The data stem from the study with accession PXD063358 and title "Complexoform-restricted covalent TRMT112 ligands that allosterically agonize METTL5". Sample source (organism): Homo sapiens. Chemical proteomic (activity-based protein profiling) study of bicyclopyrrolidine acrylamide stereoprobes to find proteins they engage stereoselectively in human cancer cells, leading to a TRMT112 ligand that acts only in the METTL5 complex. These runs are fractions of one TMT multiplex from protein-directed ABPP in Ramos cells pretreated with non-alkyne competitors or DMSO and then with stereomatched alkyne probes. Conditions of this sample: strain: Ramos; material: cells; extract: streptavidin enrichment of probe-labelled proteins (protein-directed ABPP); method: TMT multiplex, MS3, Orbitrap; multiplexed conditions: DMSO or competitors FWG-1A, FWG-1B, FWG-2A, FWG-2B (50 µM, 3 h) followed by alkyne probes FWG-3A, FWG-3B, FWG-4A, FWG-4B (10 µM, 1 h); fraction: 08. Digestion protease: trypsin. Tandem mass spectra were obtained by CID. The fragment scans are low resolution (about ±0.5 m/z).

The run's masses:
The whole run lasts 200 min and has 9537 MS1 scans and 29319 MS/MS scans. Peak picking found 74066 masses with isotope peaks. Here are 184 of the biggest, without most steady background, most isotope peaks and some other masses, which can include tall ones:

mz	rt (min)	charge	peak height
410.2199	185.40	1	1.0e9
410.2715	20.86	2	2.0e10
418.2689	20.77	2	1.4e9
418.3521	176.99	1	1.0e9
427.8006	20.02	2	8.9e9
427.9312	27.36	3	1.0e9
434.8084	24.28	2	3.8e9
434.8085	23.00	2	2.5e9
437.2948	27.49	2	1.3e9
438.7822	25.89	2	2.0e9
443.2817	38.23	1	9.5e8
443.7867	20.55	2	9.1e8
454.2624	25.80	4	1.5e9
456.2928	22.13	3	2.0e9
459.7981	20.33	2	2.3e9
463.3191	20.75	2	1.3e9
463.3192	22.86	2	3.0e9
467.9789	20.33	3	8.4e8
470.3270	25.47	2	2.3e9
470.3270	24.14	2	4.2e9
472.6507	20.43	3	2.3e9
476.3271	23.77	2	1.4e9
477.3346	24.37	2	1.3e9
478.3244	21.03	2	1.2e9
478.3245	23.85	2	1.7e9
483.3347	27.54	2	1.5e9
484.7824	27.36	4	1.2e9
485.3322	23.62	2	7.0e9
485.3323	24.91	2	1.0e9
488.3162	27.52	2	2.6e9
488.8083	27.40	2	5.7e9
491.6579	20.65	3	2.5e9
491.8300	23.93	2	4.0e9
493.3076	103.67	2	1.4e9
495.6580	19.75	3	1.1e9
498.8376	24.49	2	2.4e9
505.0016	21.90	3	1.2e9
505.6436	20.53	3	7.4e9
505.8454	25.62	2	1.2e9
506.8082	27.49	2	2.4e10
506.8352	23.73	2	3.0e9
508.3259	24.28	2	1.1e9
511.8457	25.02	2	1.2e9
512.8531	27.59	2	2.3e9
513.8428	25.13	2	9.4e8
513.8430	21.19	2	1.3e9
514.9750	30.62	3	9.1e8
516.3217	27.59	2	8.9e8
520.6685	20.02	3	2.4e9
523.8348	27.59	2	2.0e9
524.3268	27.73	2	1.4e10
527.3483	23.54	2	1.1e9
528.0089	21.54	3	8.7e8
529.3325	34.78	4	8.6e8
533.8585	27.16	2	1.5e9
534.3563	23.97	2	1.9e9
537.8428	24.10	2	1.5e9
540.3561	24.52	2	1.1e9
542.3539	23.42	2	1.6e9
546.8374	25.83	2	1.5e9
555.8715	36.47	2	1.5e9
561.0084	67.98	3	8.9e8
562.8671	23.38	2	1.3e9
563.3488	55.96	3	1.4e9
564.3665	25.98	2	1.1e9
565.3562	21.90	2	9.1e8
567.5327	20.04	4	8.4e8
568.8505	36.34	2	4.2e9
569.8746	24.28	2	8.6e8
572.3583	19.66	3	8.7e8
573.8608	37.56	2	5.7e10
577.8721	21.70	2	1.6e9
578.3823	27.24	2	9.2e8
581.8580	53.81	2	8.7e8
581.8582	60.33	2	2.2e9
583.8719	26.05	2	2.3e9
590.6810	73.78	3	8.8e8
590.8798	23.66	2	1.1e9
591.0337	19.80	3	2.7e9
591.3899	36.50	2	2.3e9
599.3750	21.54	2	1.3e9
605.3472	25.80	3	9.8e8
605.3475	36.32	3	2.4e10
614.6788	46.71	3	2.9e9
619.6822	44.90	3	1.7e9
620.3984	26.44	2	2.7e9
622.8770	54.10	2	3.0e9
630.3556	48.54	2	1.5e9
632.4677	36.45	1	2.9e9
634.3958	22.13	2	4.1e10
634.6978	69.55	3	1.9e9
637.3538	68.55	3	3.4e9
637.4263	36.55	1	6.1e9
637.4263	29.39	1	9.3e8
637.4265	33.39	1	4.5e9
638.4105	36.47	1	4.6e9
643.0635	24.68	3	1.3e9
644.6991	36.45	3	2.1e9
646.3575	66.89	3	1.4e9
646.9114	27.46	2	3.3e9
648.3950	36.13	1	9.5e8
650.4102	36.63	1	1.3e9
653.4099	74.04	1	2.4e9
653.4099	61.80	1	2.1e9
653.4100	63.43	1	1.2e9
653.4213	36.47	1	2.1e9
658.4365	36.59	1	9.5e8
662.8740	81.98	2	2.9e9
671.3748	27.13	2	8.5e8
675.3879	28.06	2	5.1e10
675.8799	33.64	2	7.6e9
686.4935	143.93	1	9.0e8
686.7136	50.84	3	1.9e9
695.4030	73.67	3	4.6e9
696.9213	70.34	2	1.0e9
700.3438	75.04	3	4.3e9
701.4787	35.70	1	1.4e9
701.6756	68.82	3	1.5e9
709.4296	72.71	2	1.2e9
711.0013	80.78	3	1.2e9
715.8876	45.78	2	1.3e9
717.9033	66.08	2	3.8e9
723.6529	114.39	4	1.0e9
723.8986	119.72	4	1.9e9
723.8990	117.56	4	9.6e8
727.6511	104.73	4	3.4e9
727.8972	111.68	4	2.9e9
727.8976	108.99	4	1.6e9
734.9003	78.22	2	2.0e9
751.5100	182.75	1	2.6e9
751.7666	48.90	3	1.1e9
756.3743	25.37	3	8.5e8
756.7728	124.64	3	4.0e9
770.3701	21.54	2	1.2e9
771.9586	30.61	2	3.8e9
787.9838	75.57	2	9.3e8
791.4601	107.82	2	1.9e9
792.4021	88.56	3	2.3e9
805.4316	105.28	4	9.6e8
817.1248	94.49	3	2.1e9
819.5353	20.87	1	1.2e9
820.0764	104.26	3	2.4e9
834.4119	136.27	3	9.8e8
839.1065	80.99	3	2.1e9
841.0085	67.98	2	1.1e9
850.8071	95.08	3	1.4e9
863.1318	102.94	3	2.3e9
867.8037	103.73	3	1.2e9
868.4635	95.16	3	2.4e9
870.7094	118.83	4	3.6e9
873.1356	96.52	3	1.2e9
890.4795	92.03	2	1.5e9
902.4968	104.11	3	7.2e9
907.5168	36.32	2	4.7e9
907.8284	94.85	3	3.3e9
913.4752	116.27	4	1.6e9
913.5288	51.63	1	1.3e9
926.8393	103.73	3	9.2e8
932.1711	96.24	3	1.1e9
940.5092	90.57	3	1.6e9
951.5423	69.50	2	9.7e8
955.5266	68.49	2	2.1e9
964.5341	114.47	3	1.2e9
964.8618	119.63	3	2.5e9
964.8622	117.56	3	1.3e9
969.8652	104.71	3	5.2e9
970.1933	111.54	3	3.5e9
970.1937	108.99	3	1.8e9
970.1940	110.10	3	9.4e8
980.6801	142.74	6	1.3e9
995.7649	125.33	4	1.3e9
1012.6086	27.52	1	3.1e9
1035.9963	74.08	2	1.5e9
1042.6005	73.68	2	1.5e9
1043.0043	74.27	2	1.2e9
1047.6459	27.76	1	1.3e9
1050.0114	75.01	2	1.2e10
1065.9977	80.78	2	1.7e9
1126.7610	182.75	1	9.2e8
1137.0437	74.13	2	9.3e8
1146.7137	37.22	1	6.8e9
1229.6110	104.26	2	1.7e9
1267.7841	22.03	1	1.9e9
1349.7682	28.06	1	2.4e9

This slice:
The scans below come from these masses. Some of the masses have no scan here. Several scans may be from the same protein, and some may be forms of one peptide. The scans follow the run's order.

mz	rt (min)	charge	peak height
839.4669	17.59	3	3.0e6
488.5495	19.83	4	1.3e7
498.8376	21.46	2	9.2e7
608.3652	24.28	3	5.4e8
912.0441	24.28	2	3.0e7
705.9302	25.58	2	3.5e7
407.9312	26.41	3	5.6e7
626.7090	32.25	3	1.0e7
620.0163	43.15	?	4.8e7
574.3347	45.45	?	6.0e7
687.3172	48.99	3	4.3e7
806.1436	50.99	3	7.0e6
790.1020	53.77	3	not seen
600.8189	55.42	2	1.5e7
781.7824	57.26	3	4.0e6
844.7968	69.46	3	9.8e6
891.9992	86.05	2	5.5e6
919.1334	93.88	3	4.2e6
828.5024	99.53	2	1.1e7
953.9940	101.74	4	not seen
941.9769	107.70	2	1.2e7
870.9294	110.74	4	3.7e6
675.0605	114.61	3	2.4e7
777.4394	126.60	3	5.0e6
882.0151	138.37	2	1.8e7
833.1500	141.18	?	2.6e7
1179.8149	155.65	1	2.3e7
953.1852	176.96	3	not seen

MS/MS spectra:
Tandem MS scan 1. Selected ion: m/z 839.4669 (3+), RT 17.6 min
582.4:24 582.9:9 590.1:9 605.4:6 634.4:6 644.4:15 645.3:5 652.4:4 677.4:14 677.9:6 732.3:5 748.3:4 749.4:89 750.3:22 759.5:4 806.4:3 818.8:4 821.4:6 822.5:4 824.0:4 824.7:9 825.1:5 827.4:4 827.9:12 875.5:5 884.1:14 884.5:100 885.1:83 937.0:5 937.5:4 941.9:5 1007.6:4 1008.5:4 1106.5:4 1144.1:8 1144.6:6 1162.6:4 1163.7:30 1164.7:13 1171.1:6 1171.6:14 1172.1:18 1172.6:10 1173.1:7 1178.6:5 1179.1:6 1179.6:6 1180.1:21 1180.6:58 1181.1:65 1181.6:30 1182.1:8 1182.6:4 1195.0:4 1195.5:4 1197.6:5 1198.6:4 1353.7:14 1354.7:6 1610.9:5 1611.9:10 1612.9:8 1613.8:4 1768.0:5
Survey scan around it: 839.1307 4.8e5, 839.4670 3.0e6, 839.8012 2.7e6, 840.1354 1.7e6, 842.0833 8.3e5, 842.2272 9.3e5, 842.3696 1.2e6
Hits:
1) [TMTpro]-SNQN[Deamidated]GK[TMTpro]DSK[TMTpro]PSSTPR [likely, 80%]
From: Nucleophosmin (NPM1, P06748), if the peptide is right
Annotation: 582.4 -> y8 2+, 590.1 -> y11 3+, 634.4 -> b3, 644.4 -> y6, 645.3 -> y6 isotope, 677.4 -> b7 2+, 732.3 -> b4-NH3, 749.4 -> b4, 750.3 -> b4 isotope, 806.4 -> b5, 884.5 -> y11 2+, 937.0 -> b9 2+, 1163.7 -> y8, 1164.7 -> y8 isotope, 1172.1 -> b14 2+, 1353.7 -> b7, 1354.7 -> b7 isotope, 1768.0 -> y11

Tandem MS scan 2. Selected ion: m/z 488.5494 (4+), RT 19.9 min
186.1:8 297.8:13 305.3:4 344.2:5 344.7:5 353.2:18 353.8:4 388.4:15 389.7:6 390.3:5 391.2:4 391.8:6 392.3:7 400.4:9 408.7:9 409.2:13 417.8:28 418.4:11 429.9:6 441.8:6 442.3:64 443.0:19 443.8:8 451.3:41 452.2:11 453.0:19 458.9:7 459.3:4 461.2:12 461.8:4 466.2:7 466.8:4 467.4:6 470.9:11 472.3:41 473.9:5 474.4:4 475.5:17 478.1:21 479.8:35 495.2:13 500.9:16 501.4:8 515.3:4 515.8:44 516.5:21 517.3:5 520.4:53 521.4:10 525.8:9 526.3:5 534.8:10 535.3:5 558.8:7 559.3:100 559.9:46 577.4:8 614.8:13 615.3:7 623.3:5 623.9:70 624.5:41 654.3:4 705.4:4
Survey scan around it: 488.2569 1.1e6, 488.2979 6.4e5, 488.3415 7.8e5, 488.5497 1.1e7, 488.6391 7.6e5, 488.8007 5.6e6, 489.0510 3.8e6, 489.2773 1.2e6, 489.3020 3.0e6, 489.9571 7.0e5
Hits:
1) SK[TMTpro]GQESFK[TMTpro]K[TMTpro] [confident, 99%]
From: Nucleophosmin (NPM1, P06748)
Annotation: 353.2 -> b4 2+, 408.7 -> b5-H2O 2+, 417.8 -> b5 2+, 442.3 -> y2 2+, 451.3 -> y1, 452.2 -> y1 isotope, 461.2 -> b6 2+, 478.1 -> y7 3+, 515.8 -> y3 2+, 520.4 -> b2, 521.4 -> b2 isotope, 525.8 -> b7-H2O 2+, 534.8 -> b7 2+, 559.3 -> y4 2+, 577.4 -> b3, 623.9 -> y5 2+, 705.4 -> b4

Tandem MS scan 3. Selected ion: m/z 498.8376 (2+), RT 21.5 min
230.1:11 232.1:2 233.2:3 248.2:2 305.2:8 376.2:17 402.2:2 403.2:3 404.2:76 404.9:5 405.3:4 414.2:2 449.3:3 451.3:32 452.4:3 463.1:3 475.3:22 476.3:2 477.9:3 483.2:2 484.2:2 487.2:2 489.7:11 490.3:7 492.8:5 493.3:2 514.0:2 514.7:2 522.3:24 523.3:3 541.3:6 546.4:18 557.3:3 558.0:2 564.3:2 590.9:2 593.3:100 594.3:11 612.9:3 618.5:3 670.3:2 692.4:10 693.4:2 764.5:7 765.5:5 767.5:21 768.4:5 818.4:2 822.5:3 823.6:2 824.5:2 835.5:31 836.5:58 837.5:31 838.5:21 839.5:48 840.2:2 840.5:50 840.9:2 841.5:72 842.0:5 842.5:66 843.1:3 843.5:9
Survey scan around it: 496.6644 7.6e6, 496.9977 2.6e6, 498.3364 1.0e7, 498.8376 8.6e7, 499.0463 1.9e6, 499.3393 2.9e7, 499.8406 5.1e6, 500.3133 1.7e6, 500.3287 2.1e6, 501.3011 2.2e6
Hits: not identified

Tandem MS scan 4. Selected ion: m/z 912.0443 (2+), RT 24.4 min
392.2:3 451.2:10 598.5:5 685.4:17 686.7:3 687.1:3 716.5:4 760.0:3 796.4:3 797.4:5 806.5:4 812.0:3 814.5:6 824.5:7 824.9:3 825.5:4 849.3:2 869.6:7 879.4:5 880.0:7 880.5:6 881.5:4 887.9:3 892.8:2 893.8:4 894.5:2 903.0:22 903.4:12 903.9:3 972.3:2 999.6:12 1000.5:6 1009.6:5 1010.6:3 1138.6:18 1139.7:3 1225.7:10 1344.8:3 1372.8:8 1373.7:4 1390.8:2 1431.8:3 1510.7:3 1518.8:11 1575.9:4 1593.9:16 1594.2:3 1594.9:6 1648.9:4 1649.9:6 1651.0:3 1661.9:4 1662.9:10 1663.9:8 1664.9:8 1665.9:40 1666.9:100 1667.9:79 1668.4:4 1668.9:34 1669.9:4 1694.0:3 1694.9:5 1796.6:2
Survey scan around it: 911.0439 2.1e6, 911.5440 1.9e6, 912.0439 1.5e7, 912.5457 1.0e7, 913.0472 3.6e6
Hits:
1) [TMTpro]-SK[TMTpro]GQESFK[TMTpro] [confident, 99%]
From: Nucleophosmin (NPM1, P06748)
Annotation: 392.2 -> b1, 451.2 -> y1, 598.5 -> y2, 685.4 -> y3, 716.5 -> y7 2+, 796.4 -> y4-H2O, 797.4 -> y4-NH3, 806.5 -> b2-H2O, 814.5 -> y4, 824.5 -> b2, 903.0 -> parent-H2O 2+, 999.6 -> y6, 1000.5 -> y6 isotope, 1009.6 -> b4, 1010.6 -> b4 isotope, 1138.6 -> b5, 1139.7 -> b5 isotope, 1225.7 -> b6, 1344.8 -> a7, 1372.8 -> b7, 1373.7 -> b7 isotope, 1431.8 -> y7

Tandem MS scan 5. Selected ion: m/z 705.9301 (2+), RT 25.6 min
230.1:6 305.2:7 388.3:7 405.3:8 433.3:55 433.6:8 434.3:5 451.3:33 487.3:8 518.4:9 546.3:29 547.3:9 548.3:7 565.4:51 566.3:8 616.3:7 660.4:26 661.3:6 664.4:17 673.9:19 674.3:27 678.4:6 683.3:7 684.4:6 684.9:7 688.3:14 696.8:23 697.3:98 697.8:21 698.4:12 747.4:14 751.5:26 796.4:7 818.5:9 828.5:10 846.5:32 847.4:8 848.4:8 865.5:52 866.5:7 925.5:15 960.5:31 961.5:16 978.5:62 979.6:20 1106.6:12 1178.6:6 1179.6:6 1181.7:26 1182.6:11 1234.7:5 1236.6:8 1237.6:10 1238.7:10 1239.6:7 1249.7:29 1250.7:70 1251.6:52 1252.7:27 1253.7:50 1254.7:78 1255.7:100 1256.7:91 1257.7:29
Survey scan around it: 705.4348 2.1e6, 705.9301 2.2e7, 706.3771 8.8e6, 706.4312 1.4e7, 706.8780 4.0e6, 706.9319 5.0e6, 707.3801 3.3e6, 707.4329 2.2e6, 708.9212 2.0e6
Hits:
1) [TMTpro]-QINSVNK[TMTpro] [confident, 99%]
From: R3H domain-containing protein 1 (R3HDM1, Q15032)
Annotation: 405.3 -> a1, 451.3 -> y1, 518.4 -> a2, 546.3 -> b2, 547.3 -> b2 isotope, 565.4 -> y2, 566.3 -> y2 isotope, 660.4 -> b3, 661.3 -> b3 isotope, 664.4 -> y3, 697.3 -> parent-H2O 2+, 747.4 -> b4, 751.5 -> y4, 818.5 -> a5, 828.5 -> b5-H2O, 846.5 -> b5, 847.4 -> b5 isotope, 848.4 -> y5-NH3, 865.5 -> y5, 866.5 -> y5 isotope, 960.5 -> b6, 978.5 -> y6, 979.6 -> y6 isotope

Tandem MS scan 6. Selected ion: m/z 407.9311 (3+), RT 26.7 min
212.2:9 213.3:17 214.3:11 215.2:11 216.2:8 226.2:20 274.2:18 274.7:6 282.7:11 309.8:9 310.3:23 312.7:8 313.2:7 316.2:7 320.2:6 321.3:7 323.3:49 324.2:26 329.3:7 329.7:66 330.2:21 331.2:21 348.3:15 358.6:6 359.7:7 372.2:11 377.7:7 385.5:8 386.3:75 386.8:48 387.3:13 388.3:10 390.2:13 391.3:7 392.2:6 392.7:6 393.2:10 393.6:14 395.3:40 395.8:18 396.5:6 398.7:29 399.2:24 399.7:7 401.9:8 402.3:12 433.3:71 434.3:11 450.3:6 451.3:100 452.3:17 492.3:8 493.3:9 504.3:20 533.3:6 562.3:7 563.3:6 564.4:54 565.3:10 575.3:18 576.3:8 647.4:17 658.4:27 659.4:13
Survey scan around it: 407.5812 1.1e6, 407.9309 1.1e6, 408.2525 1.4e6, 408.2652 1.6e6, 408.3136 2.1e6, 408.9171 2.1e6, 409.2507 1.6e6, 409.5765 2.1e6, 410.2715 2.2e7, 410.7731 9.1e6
Hits:
1) [TMTpro]-GAAGLPK[TMTpro] [probable, 95%]
From: Homeobox protein unc-4 homolog (UNCX, A6NJT0)
Annotation: 359.7 -> y4 2+, 386.3 -> b6 2+, 395.3 -> y5 2+, 433.3 -> b2, 434.3 -> b2 isotope, 451.3 -> y1, 452.3 -> y1 isotope, 504.3 -> b3

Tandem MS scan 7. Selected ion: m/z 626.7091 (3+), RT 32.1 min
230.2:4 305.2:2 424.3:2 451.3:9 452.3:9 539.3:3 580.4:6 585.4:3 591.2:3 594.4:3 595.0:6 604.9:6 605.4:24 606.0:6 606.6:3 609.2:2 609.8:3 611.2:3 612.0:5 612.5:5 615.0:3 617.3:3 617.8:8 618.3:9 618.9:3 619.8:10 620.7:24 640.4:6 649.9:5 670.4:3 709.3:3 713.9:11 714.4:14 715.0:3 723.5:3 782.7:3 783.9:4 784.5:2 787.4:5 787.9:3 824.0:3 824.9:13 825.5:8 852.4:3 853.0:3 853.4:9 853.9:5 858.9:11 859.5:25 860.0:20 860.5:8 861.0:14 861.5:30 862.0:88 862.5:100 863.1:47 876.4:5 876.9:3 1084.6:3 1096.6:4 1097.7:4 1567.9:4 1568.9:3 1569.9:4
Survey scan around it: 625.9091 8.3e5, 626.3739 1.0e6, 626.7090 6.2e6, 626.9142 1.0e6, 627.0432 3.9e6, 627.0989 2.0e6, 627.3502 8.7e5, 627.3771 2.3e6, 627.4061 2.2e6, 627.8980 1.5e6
Hits:
1) [TMTpro]-FSTPK[TMTpro]EEK[TMTpro] [probable, 90%]
From: Gem-associated protein 4 (GEMIN4, P57678)
Annotation: 424.3 -> a1, 451.3 -> y1, 452.3 -> b1, 539.3 -> b2, 580.4 -> y2, 585.4 -> b5 2+, 612.5 -> a3, 619.8 -> y5 2+, 640.4 -> b3, 649.9 -> b6 2+, 670.4 -> y6 2+, 709.3 -> y3, 713.9 -> y7 2+

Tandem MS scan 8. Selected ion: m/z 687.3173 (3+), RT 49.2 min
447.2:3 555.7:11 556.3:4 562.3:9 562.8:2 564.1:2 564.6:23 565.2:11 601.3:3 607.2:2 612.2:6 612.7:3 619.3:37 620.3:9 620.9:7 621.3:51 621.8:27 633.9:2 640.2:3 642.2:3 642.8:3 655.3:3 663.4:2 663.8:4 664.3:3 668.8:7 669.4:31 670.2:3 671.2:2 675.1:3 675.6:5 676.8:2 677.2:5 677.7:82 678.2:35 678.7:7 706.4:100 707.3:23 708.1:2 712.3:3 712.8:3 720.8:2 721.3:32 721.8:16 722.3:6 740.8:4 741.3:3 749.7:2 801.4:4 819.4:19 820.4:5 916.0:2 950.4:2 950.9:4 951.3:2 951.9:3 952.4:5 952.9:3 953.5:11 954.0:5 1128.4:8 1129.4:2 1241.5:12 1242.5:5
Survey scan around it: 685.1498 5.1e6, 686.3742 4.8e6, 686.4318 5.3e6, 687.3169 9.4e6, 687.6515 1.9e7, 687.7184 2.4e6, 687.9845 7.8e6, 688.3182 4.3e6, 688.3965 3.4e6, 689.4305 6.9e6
Hits: no peptide assigned

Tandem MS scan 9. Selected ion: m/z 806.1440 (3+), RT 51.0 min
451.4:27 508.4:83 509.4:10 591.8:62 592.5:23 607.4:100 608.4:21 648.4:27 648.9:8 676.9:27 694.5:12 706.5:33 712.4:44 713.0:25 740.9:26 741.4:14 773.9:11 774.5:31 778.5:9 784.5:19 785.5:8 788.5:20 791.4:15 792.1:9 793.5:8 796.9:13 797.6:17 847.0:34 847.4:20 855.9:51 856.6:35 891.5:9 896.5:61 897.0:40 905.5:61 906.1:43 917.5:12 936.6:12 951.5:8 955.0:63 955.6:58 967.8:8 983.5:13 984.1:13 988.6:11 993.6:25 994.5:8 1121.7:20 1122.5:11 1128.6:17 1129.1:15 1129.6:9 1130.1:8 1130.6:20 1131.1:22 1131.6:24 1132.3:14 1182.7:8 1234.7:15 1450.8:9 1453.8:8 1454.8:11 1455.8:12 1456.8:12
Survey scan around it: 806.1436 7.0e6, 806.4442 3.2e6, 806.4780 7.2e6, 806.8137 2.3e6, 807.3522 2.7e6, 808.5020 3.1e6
Hits:
1) [TMTpro]-K[TMTpro]AASTDLGAGETVVGK[TMTpro] [confident, 99%]
From: R3H domain-containing protein 1 (R3HDM1, Q15032)
Annotation: 451.4 -> y1, 508.4 -> y2, 509.4 -> y2 isotope, 591.8 -> b6 2+, 607.4 -> y3, 608.4 -> y3 isotope, 648.4 -> b7 2+, 676.9 -> b8 2+, 706.5 -> y4, 712.4 -> b9 2+, 740.9 -> b10 2+, 847.0 -> b12-H2O 2+, 855.9 -> b12 2+, 905.5 -> b13 2+, 936.6 -> y6, 955.0 -> b14 2+, 984.1 -> b15 2+, 993.6 -> y7, 994.5 -> y7 isotope, 1121.7 -> y9, 1122.5 -> y9 isotope, 1182.7 -> b6, 1234.7 -> y10, 1450.8 -> y12

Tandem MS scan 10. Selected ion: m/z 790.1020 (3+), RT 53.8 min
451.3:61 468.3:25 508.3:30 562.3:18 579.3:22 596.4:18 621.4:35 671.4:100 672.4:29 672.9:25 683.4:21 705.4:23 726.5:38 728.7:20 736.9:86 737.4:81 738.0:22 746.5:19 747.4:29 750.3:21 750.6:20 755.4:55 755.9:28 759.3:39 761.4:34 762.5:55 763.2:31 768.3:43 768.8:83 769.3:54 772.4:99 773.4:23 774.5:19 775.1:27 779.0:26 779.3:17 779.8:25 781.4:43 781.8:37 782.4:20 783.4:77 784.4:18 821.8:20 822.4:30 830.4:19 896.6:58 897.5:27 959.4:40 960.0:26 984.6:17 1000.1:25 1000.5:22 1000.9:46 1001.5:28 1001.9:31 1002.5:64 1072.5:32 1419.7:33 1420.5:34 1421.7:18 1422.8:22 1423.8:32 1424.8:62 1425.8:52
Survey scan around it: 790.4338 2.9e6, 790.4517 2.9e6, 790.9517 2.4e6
Hits:
1) [TMTpro]-AAVHGLSM[Oxidation]QQEIGFQK[TMTpro] [probable, 90%]
From: DNA polymerase epsilon catalytic subunit A (POLE, Q07864)
Annotation: 451.3 -> y1, 562.3 -> y2-NH3, 579.3 -> y2, 672.9 -> b10 2+, 683.4 -> b4, 726.5 -> y3, 736.9 -> b11 2+, 783.4 -> y4, 784.4 -> y4 isotope, 822.4 -> b13 2+, 896.6 -> y5, 897.5 -> y5 isotope, 959.4 -> b15 2+

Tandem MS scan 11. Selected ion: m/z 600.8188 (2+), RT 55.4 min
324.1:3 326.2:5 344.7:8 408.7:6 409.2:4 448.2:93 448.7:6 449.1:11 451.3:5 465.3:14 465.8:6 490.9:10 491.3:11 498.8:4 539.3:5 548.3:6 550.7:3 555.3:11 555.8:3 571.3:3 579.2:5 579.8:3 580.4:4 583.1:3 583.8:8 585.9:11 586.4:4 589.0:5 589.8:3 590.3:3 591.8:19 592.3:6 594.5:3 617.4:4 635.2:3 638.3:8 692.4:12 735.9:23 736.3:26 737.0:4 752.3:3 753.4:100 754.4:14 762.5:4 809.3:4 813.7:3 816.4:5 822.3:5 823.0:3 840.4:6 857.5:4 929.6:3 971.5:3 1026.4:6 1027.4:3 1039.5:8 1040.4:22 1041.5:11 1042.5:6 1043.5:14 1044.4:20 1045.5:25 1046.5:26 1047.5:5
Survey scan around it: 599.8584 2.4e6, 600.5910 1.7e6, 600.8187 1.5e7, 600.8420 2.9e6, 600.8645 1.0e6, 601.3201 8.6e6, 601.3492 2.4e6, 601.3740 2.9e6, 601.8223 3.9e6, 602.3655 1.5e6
Hits:
1) [TMTpro]-SFVDSWR [confident, 98%]
From: ATR-interacting protein (ATRIP, Q8WXE1)
Annotation: 448.2 -> y3, 539.3 -> b2, 591.8 -> parent-H2O 2+, 753.4 -> b4, 754.4 -> b4 isotope, 809.3 -> y6, 840.4 -> b5

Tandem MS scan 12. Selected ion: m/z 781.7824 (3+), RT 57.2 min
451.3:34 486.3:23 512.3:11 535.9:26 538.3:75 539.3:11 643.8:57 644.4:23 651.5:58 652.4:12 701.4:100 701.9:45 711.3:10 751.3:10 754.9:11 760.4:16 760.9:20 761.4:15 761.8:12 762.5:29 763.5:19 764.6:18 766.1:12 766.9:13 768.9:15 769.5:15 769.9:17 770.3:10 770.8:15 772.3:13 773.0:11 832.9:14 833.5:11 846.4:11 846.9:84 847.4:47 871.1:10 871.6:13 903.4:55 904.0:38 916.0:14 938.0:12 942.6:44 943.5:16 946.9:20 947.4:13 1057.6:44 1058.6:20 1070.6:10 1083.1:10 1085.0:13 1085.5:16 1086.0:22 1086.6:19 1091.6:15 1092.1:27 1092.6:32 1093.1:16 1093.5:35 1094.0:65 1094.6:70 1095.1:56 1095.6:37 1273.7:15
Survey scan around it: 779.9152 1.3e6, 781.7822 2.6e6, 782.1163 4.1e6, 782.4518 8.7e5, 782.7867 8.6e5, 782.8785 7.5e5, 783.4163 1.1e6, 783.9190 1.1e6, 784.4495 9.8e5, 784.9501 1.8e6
Hits:
1) [TMTpro]-K[TMTpro]YAVTDDYQLSK[TMTpro] [confident, 99%]
From: MAP kinase-activated protein kinase 3 (MAPKAPK3, Q16644)
Annotation: 451.3 -> y1, 486.3 -> b3 2+, 535.9 -> b4 2+, 538.3 -> y2, 539.3 -> y2 isotope, 643.8 -> b6 2+, 651.5 -> y3, 652.4 -> y3 isotope, 701.4 -> b7 2+, 762.5 -> y4-NH3, 846.9 -> b9 2+, 903.4 -> b10 2+, 938.0 -> b11-H2O 2+, 942.6 -> y5, 943.5 -> y5 isotope, 946.9 -> b11 2+, 1057.6 -> y6, 1058.6 -> y6 isotope, 1070.6 -> b4, 1273.7 -> y8

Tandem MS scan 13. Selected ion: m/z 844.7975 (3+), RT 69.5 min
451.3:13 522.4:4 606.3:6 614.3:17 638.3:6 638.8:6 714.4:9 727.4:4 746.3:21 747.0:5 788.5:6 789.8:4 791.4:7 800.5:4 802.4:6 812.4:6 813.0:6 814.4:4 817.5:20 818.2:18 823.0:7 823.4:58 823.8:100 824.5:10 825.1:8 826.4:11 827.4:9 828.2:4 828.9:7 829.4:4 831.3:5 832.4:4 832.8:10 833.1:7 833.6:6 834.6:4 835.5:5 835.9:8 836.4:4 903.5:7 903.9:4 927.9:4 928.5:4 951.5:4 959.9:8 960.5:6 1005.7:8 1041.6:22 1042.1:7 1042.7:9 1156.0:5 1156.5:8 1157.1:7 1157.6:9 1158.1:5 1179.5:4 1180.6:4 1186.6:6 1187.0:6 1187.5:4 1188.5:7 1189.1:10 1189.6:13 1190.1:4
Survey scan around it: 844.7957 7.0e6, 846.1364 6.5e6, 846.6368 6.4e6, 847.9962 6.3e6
Hits:
1) [TMTpro]-EFM[Oxidation]K[TMTpro]DTDSINLYK[TMTpro] [confident, 99%]
From: Exportin-1 (XPO1, O14980)
Annotation: 451.3 -> y1, 614.3 -> y2, 727.4 -> y3, 746.3 -> b7 2+, 789.8 -> b8 2+, 823.4 -> y4-H2O, 959.9 -> b11 2+, 1041.6 -> y6 or b12 2+, 1156.5 -> y7

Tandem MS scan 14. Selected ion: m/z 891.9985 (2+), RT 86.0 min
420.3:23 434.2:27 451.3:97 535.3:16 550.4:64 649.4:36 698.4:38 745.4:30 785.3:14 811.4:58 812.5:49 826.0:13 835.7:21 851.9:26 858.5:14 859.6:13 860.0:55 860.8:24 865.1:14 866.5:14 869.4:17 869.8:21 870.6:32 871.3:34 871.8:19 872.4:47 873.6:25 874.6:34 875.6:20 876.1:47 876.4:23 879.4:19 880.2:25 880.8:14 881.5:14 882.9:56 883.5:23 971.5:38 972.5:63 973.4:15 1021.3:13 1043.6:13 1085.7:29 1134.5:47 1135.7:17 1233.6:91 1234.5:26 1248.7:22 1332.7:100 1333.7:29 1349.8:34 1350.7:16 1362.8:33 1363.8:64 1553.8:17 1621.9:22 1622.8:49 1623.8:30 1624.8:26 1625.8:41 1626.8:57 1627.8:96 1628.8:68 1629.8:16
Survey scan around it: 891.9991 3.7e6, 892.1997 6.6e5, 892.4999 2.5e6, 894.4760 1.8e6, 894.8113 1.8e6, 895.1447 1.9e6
Hits:
1) [TMTpro]-ETYLC[Carbamidomethyl]YVVK[TMTpro] [confident, 99%]
From: Single-stranded DNA cytosine deaminase (AICDA, Q9GZX7)
Annotation: 434.2 -> b1, 451.3 -> y1, 535.3 -> b2, 550.4 -> y2, 649.4 -> y3, 698.4 -> b3, 811.4 -> b4, 812.5 -> y4, 882.9 -> parent-H2O 2+, 971.5 -> b5, 972.5 -> y5, 973.4 -> y5 isotope, 1085.7 -> y6, 1134.5 -> b6, 1135.7 -> b6 isotope, 1233.6 -> b7, 1234.5 -> b7 isotope, 1248.7 -> y7, 1332.7 -> b8, 1333.7 -> b8 isotope, 1349.8 -> y8, 1350.7 -> y8 isotope

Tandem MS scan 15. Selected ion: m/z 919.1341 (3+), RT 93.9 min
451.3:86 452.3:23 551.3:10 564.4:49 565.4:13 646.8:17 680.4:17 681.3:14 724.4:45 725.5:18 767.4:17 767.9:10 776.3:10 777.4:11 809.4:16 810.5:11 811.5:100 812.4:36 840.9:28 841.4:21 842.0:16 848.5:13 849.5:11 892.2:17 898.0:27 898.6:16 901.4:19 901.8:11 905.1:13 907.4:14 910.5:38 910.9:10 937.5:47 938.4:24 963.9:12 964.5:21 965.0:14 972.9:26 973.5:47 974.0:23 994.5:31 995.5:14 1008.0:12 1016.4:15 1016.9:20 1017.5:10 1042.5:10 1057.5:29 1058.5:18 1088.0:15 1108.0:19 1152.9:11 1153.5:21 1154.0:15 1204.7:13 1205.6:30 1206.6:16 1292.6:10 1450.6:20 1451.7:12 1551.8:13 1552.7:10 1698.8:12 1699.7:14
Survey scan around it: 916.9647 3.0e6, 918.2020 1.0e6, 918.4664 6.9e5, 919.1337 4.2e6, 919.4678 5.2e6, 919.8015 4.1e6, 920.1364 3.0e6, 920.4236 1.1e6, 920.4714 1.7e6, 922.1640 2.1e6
Hits:
1) [TMTpro]-FVEEQGPNSSATFM[Oxidation]VSC[Carbamidomethyl]LK[TMTpro] [confident, 99%]
From: Gem-associated protein 4 (GEMIN4, P57678)
Annotation: 451.3 -> y1, 551.3 -> b2, 564.4 -> y2, 565.4 -> y2 isotope, 646.8 -> b9 2+, 680.4 -> b3, 724.4 -> y3, 725.5 -> y3 isotope, 776.3 -> b12 2+ or y11 2+, 809.4 -> b4, 810.5 -> b4 isotope, 811.5 -> y4, 812.4 -> y4 isotope, 840.9 -> b13-H2O 2+, 910.5 -> y5, 937.5 -> b5, 938.4 -> b5 isotope, 973.5 -> b15 2+, 994.5 -> b6, 995.5 -> b6 isotope, 1016.4 -> b16 2+, 1057.5 -> y6, 1058.5 -> y6 isotope, 1152.9 -> y18 2+ or b18 2+, 1204.7 -> y7, 1205.6 -> b8, 1206.6 -> b8 isotope, 1292.6 -> b9, 1450.6 -> b11, 1451.7 -> b11 isotope, 1551.8 -> b12, 1552.7 -> b12 isotope, 1698.8 -> b13, 1699.7 -> b13 isotope

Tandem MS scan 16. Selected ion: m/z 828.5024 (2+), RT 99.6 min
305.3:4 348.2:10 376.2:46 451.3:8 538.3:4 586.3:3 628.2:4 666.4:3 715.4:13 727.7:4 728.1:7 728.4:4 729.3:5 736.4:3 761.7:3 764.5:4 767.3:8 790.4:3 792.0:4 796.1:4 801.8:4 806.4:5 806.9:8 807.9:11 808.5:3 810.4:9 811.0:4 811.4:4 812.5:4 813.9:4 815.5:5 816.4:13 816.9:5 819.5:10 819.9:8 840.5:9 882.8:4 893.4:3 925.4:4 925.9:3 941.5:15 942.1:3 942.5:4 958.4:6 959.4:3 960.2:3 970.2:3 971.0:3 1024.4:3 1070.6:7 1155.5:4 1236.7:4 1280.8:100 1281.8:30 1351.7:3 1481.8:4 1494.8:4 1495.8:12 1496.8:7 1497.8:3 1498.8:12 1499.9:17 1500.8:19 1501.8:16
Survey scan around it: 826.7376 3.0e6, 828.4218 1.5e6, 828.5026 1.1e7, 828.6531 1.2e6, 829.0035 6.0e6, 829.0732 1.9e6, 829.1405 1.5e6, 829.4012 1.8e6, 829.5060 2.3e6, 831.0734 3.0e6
Hits:
1) [TMTpro]-APLETPTQLLLR [probable, 90%]
From: Pleckstrin homology domain-containing family H member 3 (PLEKHH3, Q7Z736)
Annotation: 348.2 -> a1, 376.2 -> b1, 586.3 -> b3, 715.4 -> b4, 816.4 -> b5, 819.5 -> parent-H2O 2+, 840.5 -> y7, 941.5 -> y8, 1070.6 -> y9, 1280.8 -> y11, 1281.8 -> y11 isotope, 1351.7 -> b10-NH3, 1481.8 -> b11

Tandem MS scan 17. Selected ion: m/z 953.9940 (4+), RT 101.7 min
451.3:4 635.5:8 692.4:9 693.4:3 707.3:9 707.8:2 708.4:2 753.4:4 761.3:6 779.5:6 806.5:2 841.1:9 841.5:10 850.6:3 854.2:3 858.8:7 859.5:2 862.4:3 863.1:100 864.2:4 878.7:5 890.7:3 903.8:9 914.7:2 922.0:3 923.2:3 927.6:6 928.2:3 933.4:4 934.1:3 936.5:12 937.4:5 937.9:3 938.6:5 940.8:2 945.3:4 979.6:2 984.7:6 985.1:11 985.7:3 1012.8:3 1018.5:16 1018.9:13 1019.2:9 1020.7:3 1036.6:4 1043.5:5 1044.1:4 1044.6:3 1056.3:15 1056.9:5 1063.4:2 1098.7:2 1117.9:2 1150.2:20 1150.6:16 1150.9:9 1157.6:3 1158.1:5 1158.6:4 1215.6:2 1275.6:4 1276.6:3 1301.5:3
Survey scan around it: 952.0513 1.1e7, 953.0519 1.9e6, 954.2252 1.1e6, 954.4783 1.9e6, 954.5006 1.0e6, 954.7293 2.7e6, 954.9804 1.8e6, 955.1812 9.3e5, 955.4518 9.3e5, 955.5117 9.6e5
Hits:
1) [TMTpro]-LVSQTGPVHAPIFTM[Oxidation]SVEVDGNSFEASGPSK[TMTpro] [probable, 90%]
From: Interleukin enhancer-binding factor 3 (ILF3, Q12906)
Annotation: 451.3 -> y1, 635.5 -> y3, 692.4 -> y4, 693.4 -> y4 isotope, 779.5 -> y5, 850.6 -> y6, 979.6 -> y7, 985.1 -> b16-H2O 2+, 1043.5 -> b17 2+, 1157.6 -> b19 2+

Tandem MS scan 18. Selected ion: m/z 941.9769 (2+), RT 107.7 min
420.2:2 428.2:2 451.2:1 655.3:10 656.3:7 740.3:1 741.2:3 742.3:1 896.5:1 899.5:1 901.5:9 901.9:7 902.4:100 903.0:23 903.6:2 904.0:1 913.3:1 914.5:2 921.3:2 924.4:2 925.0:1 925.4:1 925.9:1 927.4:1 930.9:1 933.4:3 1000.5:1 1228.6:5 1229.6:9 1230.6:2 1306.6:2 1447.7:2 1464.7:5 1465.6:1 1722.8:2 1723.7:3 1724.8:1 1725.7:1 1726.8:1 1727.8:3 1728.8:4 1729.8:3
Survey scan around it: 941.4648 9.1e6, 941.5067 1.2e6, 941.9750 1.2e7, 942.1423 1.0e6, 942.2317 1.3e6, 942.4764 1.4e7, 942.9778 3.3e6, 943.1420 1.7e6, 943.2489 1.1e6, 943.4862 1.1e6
Hits:
1) [TMTpro]-DSATSFSLDFGYLR [probable, 90%]
From: Single-stranded DNA cytosine deaminase (AICDA, Q9GZX7)
Annotation: 420.2 -> b1, 451.2 -> y3, 655.3 -> y5, 1000.5 -> b7, 1228.6 -> b9

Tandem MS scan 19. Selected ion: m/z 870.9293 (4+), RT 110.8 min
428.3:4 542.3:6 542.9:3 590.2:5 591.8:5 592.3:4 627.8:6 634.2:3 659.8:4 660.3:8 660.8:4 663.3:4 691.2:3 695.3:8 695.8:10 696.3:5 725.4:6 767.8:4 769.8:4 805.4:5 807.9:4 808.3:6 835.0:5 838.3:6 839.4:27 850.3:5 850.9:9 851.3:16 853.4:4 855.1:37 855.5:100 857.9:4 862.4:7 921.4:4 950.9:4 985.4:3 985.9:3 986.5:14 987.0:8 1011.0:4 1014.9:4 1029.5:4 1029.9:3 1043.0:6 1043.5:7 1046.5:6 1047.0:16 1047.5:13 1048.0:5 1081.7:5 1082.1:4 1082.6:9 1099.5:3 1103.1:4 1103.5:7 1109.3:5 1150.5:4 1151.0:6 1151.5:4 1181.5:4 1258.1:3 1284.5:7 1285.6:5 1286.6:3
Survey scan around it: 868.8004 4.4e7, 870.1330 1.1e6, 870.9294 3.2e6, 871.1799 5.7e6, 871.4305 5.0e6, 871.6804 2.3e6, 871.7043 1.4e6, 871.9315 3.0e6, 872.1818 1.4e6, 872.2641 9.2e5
Hits:
1) [TMTpro]-LLEMNLM[Dioxidation]HAPQVADAILGNQM[Oxidation]FTHYDR [possible, 45%]
2) [TMTpro]-LLEM[Dioxidation]NLMHAPQVADAILGNQM[Oxidation]FTHYDR [possible, 40%]
From: Clathrin heavy chain 1 (CLTC, Q00610)
Annotation, taking the likeliest candidate: 590.2 -> y4, 660.3 -> b3, 691.2 -> y5, 695.8 -> b9 2+, 838.3 -> y6, 985.4 -> y7, 986.5 -> b15 2+, 1047.0 -> y18 2+, 1082.1 -> y19 2+, 1150.5 -> y20 2+, 1181.5 -> b7, 1284.5 -> y10, 1285.6 -> y10 isotope

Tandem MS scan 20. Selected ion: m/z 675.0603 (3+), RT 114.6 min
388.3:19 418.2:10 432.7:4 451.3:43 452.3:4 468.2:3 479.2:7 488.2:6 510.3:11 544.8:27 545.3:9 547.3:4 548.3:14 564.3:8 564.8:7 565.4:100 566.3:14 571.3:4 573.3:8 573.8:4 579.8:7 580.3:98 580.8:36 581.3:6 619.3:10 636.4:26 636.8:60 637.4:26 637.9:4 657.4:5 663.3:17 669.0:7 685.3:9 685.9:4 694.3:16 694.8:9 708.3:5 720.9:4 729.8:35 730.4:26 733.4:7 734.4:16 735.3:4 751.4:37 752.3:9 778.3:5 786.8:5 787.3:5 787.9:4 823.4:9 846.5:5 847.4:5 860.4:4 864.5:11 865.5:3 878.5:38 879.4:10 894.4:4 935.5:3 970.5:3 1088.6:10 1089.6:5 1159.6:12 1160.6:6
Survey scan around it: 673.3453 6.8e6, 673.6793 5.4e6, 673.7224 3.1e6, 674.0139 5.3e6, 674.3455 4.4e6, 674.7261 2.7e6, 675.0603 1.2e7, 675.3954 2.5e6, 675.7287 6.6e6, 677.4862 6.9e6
Hits:
1) [TMTpro]-LFPDTPLALDANK[TMTpro] [confident, 99%]
From: Interleukin enhancer-binding factor 3 (ILF3, Q12906)
Annotation: 418.2 -> b1, 432.7 -> y5 2+, 451.3 -> y1, 452.3 -> y1 isotope, 468.2 -> y6 2+, 479.2 -> b6-H2O 2+, 488.2 -> b6 2+, 544.8 -> b7 2+, 548.3 -> y2-NH3 or b2-NH3, 564.3 -> y8-H2O 2+, 565.4 -> y2 or b2, 571.3 -> b8-H2O 2+, 573.3 -> y8 2+, 580.3 -> b8 2+, 619.3 -> y3-NH3, 636.4 -> y3, 636.8 -> b9 2+, 685.3 -> b10-H2O 2+, 694.3 -> b10 2+, 729.8 -> y11 2+ or b11 2+, 733.4 -> y4-H2O, 734.4 -> y4-NH3, 735.3 -> y4-NH3 isotope, 751.4 -> y4, 752.3 -> y4 isotope, 846.5 -> y5-H2O, 860.4 -> b5-H2O, 864.5 -> y5, 865.5 -> y5 isotope, 878.5 -> b5, 879.4 -> b5 isotope, 935.5 -> y6, 1088.6 -> b7, 1089.6 -> b7 isotope, 1159.6 -> b8, 1160.6 -> b8 isotope

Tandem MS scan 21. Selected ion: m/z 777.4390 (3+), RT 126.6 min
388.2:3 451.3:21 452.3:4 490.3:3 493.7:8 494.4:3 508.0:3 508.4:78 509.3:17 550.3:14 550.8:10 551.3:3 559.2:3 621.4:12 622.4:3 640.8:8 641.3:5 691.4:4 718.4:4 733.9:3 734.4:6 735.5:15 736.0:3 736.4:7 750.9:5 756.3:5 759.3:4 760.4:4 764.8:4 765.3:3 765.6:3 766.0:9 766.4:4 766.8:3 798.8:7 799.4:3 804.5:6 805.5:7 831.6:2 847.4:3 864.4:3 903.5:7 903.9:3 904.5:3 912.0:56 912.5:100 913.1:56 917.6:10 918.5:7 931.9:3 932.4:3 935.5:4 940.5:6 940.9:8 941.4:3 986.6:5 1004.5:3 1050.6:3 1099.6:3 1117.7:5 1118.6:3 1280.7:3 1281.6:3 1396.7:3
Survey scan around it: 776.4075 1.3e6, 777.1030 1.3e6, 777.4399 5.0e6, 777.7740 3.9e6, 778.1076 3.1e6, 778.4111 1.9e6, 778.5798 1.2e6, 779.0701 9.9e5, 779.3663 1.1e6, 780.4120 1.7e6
Hits:
1) [TMTpro]-SGIEILSLYDAENLGK[TMTpro] [confident, 99%]
From: Long-chain-fatty-acid--CoA ligase 5 (ACSL5, Q9ULC5)
Annotation: 451.3 -> y1, 452.3 -> y1 isotope, 490.3 -> y2-H2O, 508.4 -> y2, 509.3 -> y2 isotope, 550.3 -> b8-H2O 2+, 621.4 -> y3, 622.4 -> y3 isotope, 640.8 -> b9 2+, 691.4 -> b4, 718.4 -> y4-NH3, 733.9 -> b11 2+, 735.5 -> y4, 804.5 -> b5, 847.4 -> y5-NH3, 864.4 -> y5, 912.5 -> b14 2+, 917.6 -> b6, 935.5 -> y6, 940.9 -> b15 2+, 986.6 -> b7-H2O, 1004.5 -> b7, 1050.6 -> y7, 1099.6 -> b8-H2O, 1117.7 -> b8, 1118.6 -> b8 isotope, 1280.7 -> b9, 1281.6 -> b9 isotope

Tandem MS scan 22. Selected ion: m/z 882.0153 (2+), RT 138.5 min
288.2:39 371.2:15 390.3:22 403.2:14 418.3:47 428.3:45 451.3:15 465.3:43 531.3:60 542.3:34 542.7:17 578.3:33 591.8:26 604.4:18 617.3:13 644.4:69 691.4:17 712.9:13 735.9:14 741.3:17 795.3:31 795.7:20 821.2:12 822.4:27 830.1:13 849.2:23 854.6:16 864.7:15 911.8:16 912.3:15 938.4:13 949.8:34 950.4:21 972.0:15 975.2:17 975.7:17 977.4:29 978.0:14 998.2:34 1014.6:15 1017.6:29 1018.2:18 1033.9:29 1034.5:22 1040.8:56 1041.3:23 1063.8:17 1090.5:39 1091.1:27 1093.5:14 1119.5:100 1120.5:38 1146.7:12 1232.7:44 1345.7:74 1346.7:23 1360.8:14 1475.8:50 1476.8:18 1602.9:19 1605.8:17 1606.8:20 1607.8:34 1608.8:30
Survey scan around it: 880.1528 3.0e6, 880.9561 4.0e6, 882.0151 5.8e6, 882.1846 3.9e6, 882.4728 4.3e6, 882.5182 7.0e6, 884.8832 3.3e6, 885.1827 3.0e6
Hits:
1) [TMTpro]-ILLPLYEVDDLR [confident, 99%]
From: Single-stranded DNA cytosine deaminase (AICDA, Q9GZX7)
Annotation: 288.2 -> y2, 390.3 -> a1, 403.2 -> y3, 418.3 -> b1, 531.3 -> b2, 617.3 -> y5, 644.4 -> b3, 854.6 -> b5, 1017.6 -> b6, 1119.5 -> y9, 1120.5 -> y9 isotope, 1146.7 -> b7, 1232.7 -> y10, 1345.7 -> y11, 1346.7 -> y11 isotope, 1360.8 -> b9, 1475.8 -> b10, 1476.8 -> b10 isotope

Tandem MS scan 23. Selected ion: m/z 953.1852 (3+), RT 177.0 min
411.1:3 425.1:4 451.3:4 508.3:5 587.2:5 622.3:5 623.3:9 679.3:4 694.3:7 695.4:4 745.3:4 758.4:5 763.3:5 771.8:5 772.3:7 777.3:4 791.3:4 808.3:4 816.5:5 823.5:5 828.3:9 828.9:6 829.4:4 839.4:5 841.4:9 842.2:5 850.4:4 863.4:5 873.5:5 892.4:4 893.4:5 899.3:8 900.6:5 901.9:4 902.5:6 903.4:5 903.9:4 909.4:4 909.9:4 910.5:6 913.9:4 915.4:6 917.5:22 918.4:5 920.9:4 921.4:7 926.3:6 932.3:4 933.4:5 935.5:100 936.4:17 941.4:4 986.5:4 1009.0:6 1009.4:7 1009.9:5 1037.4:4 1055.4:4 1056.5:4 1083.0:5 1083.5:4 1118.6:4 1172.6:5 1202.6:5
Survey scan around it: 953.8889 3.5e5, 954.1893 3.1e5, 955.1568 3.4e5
Hits:
1) [TMTpro]-DPSLVVAGEALDALFDVFADGK[TMTpro] [confident, 99%]
From: HEAT repeat-containing protein 3 (HEATR3, Q7Z4Q2)
Annotation: 451.3 -> y1, 508.3 -> y2, 623.3 -> y3, 694.3 -> y4, 695.4 -> y4 isotope, 828.3 -> b14 2+, 841.4 -> y5, 915.4 -> b6, 986.5 -> b7, 1172.6 -> b9, 1202.6 -> y8

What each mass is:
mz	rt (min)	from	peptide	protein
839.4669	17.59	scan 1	[TMTpro]-SNQN[Deamidated]GK[TMTpro]DSK[TMTpro]PSSTPR (uncertain)	NPM1, if the peptide is right
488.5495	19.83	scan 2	SK[TMTpro]GQESFK[TMTpro]K[TMTpro]	NPM1
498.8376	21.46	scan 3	unknown	-
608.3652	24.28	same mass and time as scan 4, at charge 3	[TMTpro]-SK[TMTpro]GQESFK[TMTpro]	NPM1
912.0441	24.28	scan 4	[TMTpro]-SK[TMTpro]GQESFK[TMTpro]	NPM1
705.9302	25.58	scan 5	[TMTpro]-QINSVNK[TMTpro]	R3HDM1
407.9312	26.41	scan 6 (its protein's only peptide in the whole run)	[TMTpro]-GAAGLPK[TMTpro]	UNCX (rests on one peptide)
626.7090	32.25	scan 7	[TMTpro]-FSTPK[TMTpro]EEK[TMTpro]	GEMIN4
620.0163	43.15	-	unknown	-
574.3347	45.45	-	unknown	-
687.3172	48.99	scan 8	unknown	-
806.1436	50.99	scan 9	[TMTpro]-K[TMTpro]AASTDLGAGETVVGK[TMTpro]	R3HDM1
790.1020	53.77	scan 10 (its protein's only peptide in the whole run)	[TMTpro]-AAVHGLSM[Oxidation]QQEIGFQK[TMTpro]	POLE (rests on one peptide)
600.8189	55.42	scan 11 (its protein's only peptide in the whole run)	[TMTpro]-SFVDSWR	ATRIP (rests on one peptide)
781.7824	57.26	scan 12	[TMTpro]-K[TMTpro]YAVTDDYQLSK[TMTpro]	MAPKAPK3
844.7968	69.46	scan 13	[TMTpro]-EFM[Oxidation]K[TMTpro]DTDSINLYK[TMTpro]	XPO1
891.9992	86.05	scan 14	[TMTpro]-ETYLC[Carbamidomethyl]YVVK[TMTpro]	AICDA
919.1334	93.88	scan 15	[TMTpro]-FVEEQGPNSSATFM[Oxidation]VSC[Carbamidomethyl]LK[TMTpro]	GEMIN4
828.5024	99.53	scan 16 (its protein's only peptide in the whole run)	[TMTpro]-APLETPTQLLLR	PLEKHH3 (rests on one peptide)
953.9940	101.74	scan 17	[TMTpro]-LVSQTGPVHAPIFTM[Oxidation]SVEVDGNSFEASGPSK[TMTpro]	ILF3
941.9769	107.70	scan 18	[TMTpro]-DSATSFSLDFGYLR	AICDA
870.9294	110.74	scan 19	[TMTpro]-LLEMNLM[Dioxidation]HAPQVADAILGNQM[Oxidation]FTHYDR (site uncertain)	CLTC
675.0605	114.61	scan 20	[TMTpro]-LFPDTPLALDANK[TMTpro]	ILF3
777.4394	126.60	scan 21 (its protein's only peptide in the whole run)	[TMTpro]-SGIEILSLYDAENLGK[TMTpro]	ACSL5 (rests on one peptide)
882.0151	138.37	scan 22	[TMTpro]-ILLPLYEVDDLR	AICDA
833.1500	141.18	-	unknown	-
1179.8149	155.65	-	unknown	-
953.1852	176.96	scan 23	[TMTpro]-DPSLVVAGEALDALFDVFADGK[TMTpro]	HEATR3

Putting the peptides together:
- Scans 2 and 4: 2 peptides of Nucleophosmin (NPM1, P06748). These scans cover residues 222-230 of its 294 residues. Scan 1 may belong here too.
- Scans 5 and 9: 2 peptides of R3H domain-containing protein 1 (R3HDM1, Q15032). These scans cover residues 970-985 and 1072-1078 of its 1099 residues.
- Scans 7 and 15: 2 peptides of Gem-associated protein 4 (GEMIN4, P57678). These scans cover residues 590-608 and 615-622 of its 1058 residues.
- Scans 14, 18 and 22: 3 peptides of Single-stranded DNA cytosine deaminase (AICDA, Q9GZX7). These scans cover residues 26-34, 37-50 and 179-190 of its 198 residues.
- Scans 17 and 20: 2 peptides of Interleukin enhancer-binding factor 3 (ILF3, Q12906). These scans cover residues 420-450 and 588-600 of its 894 residues.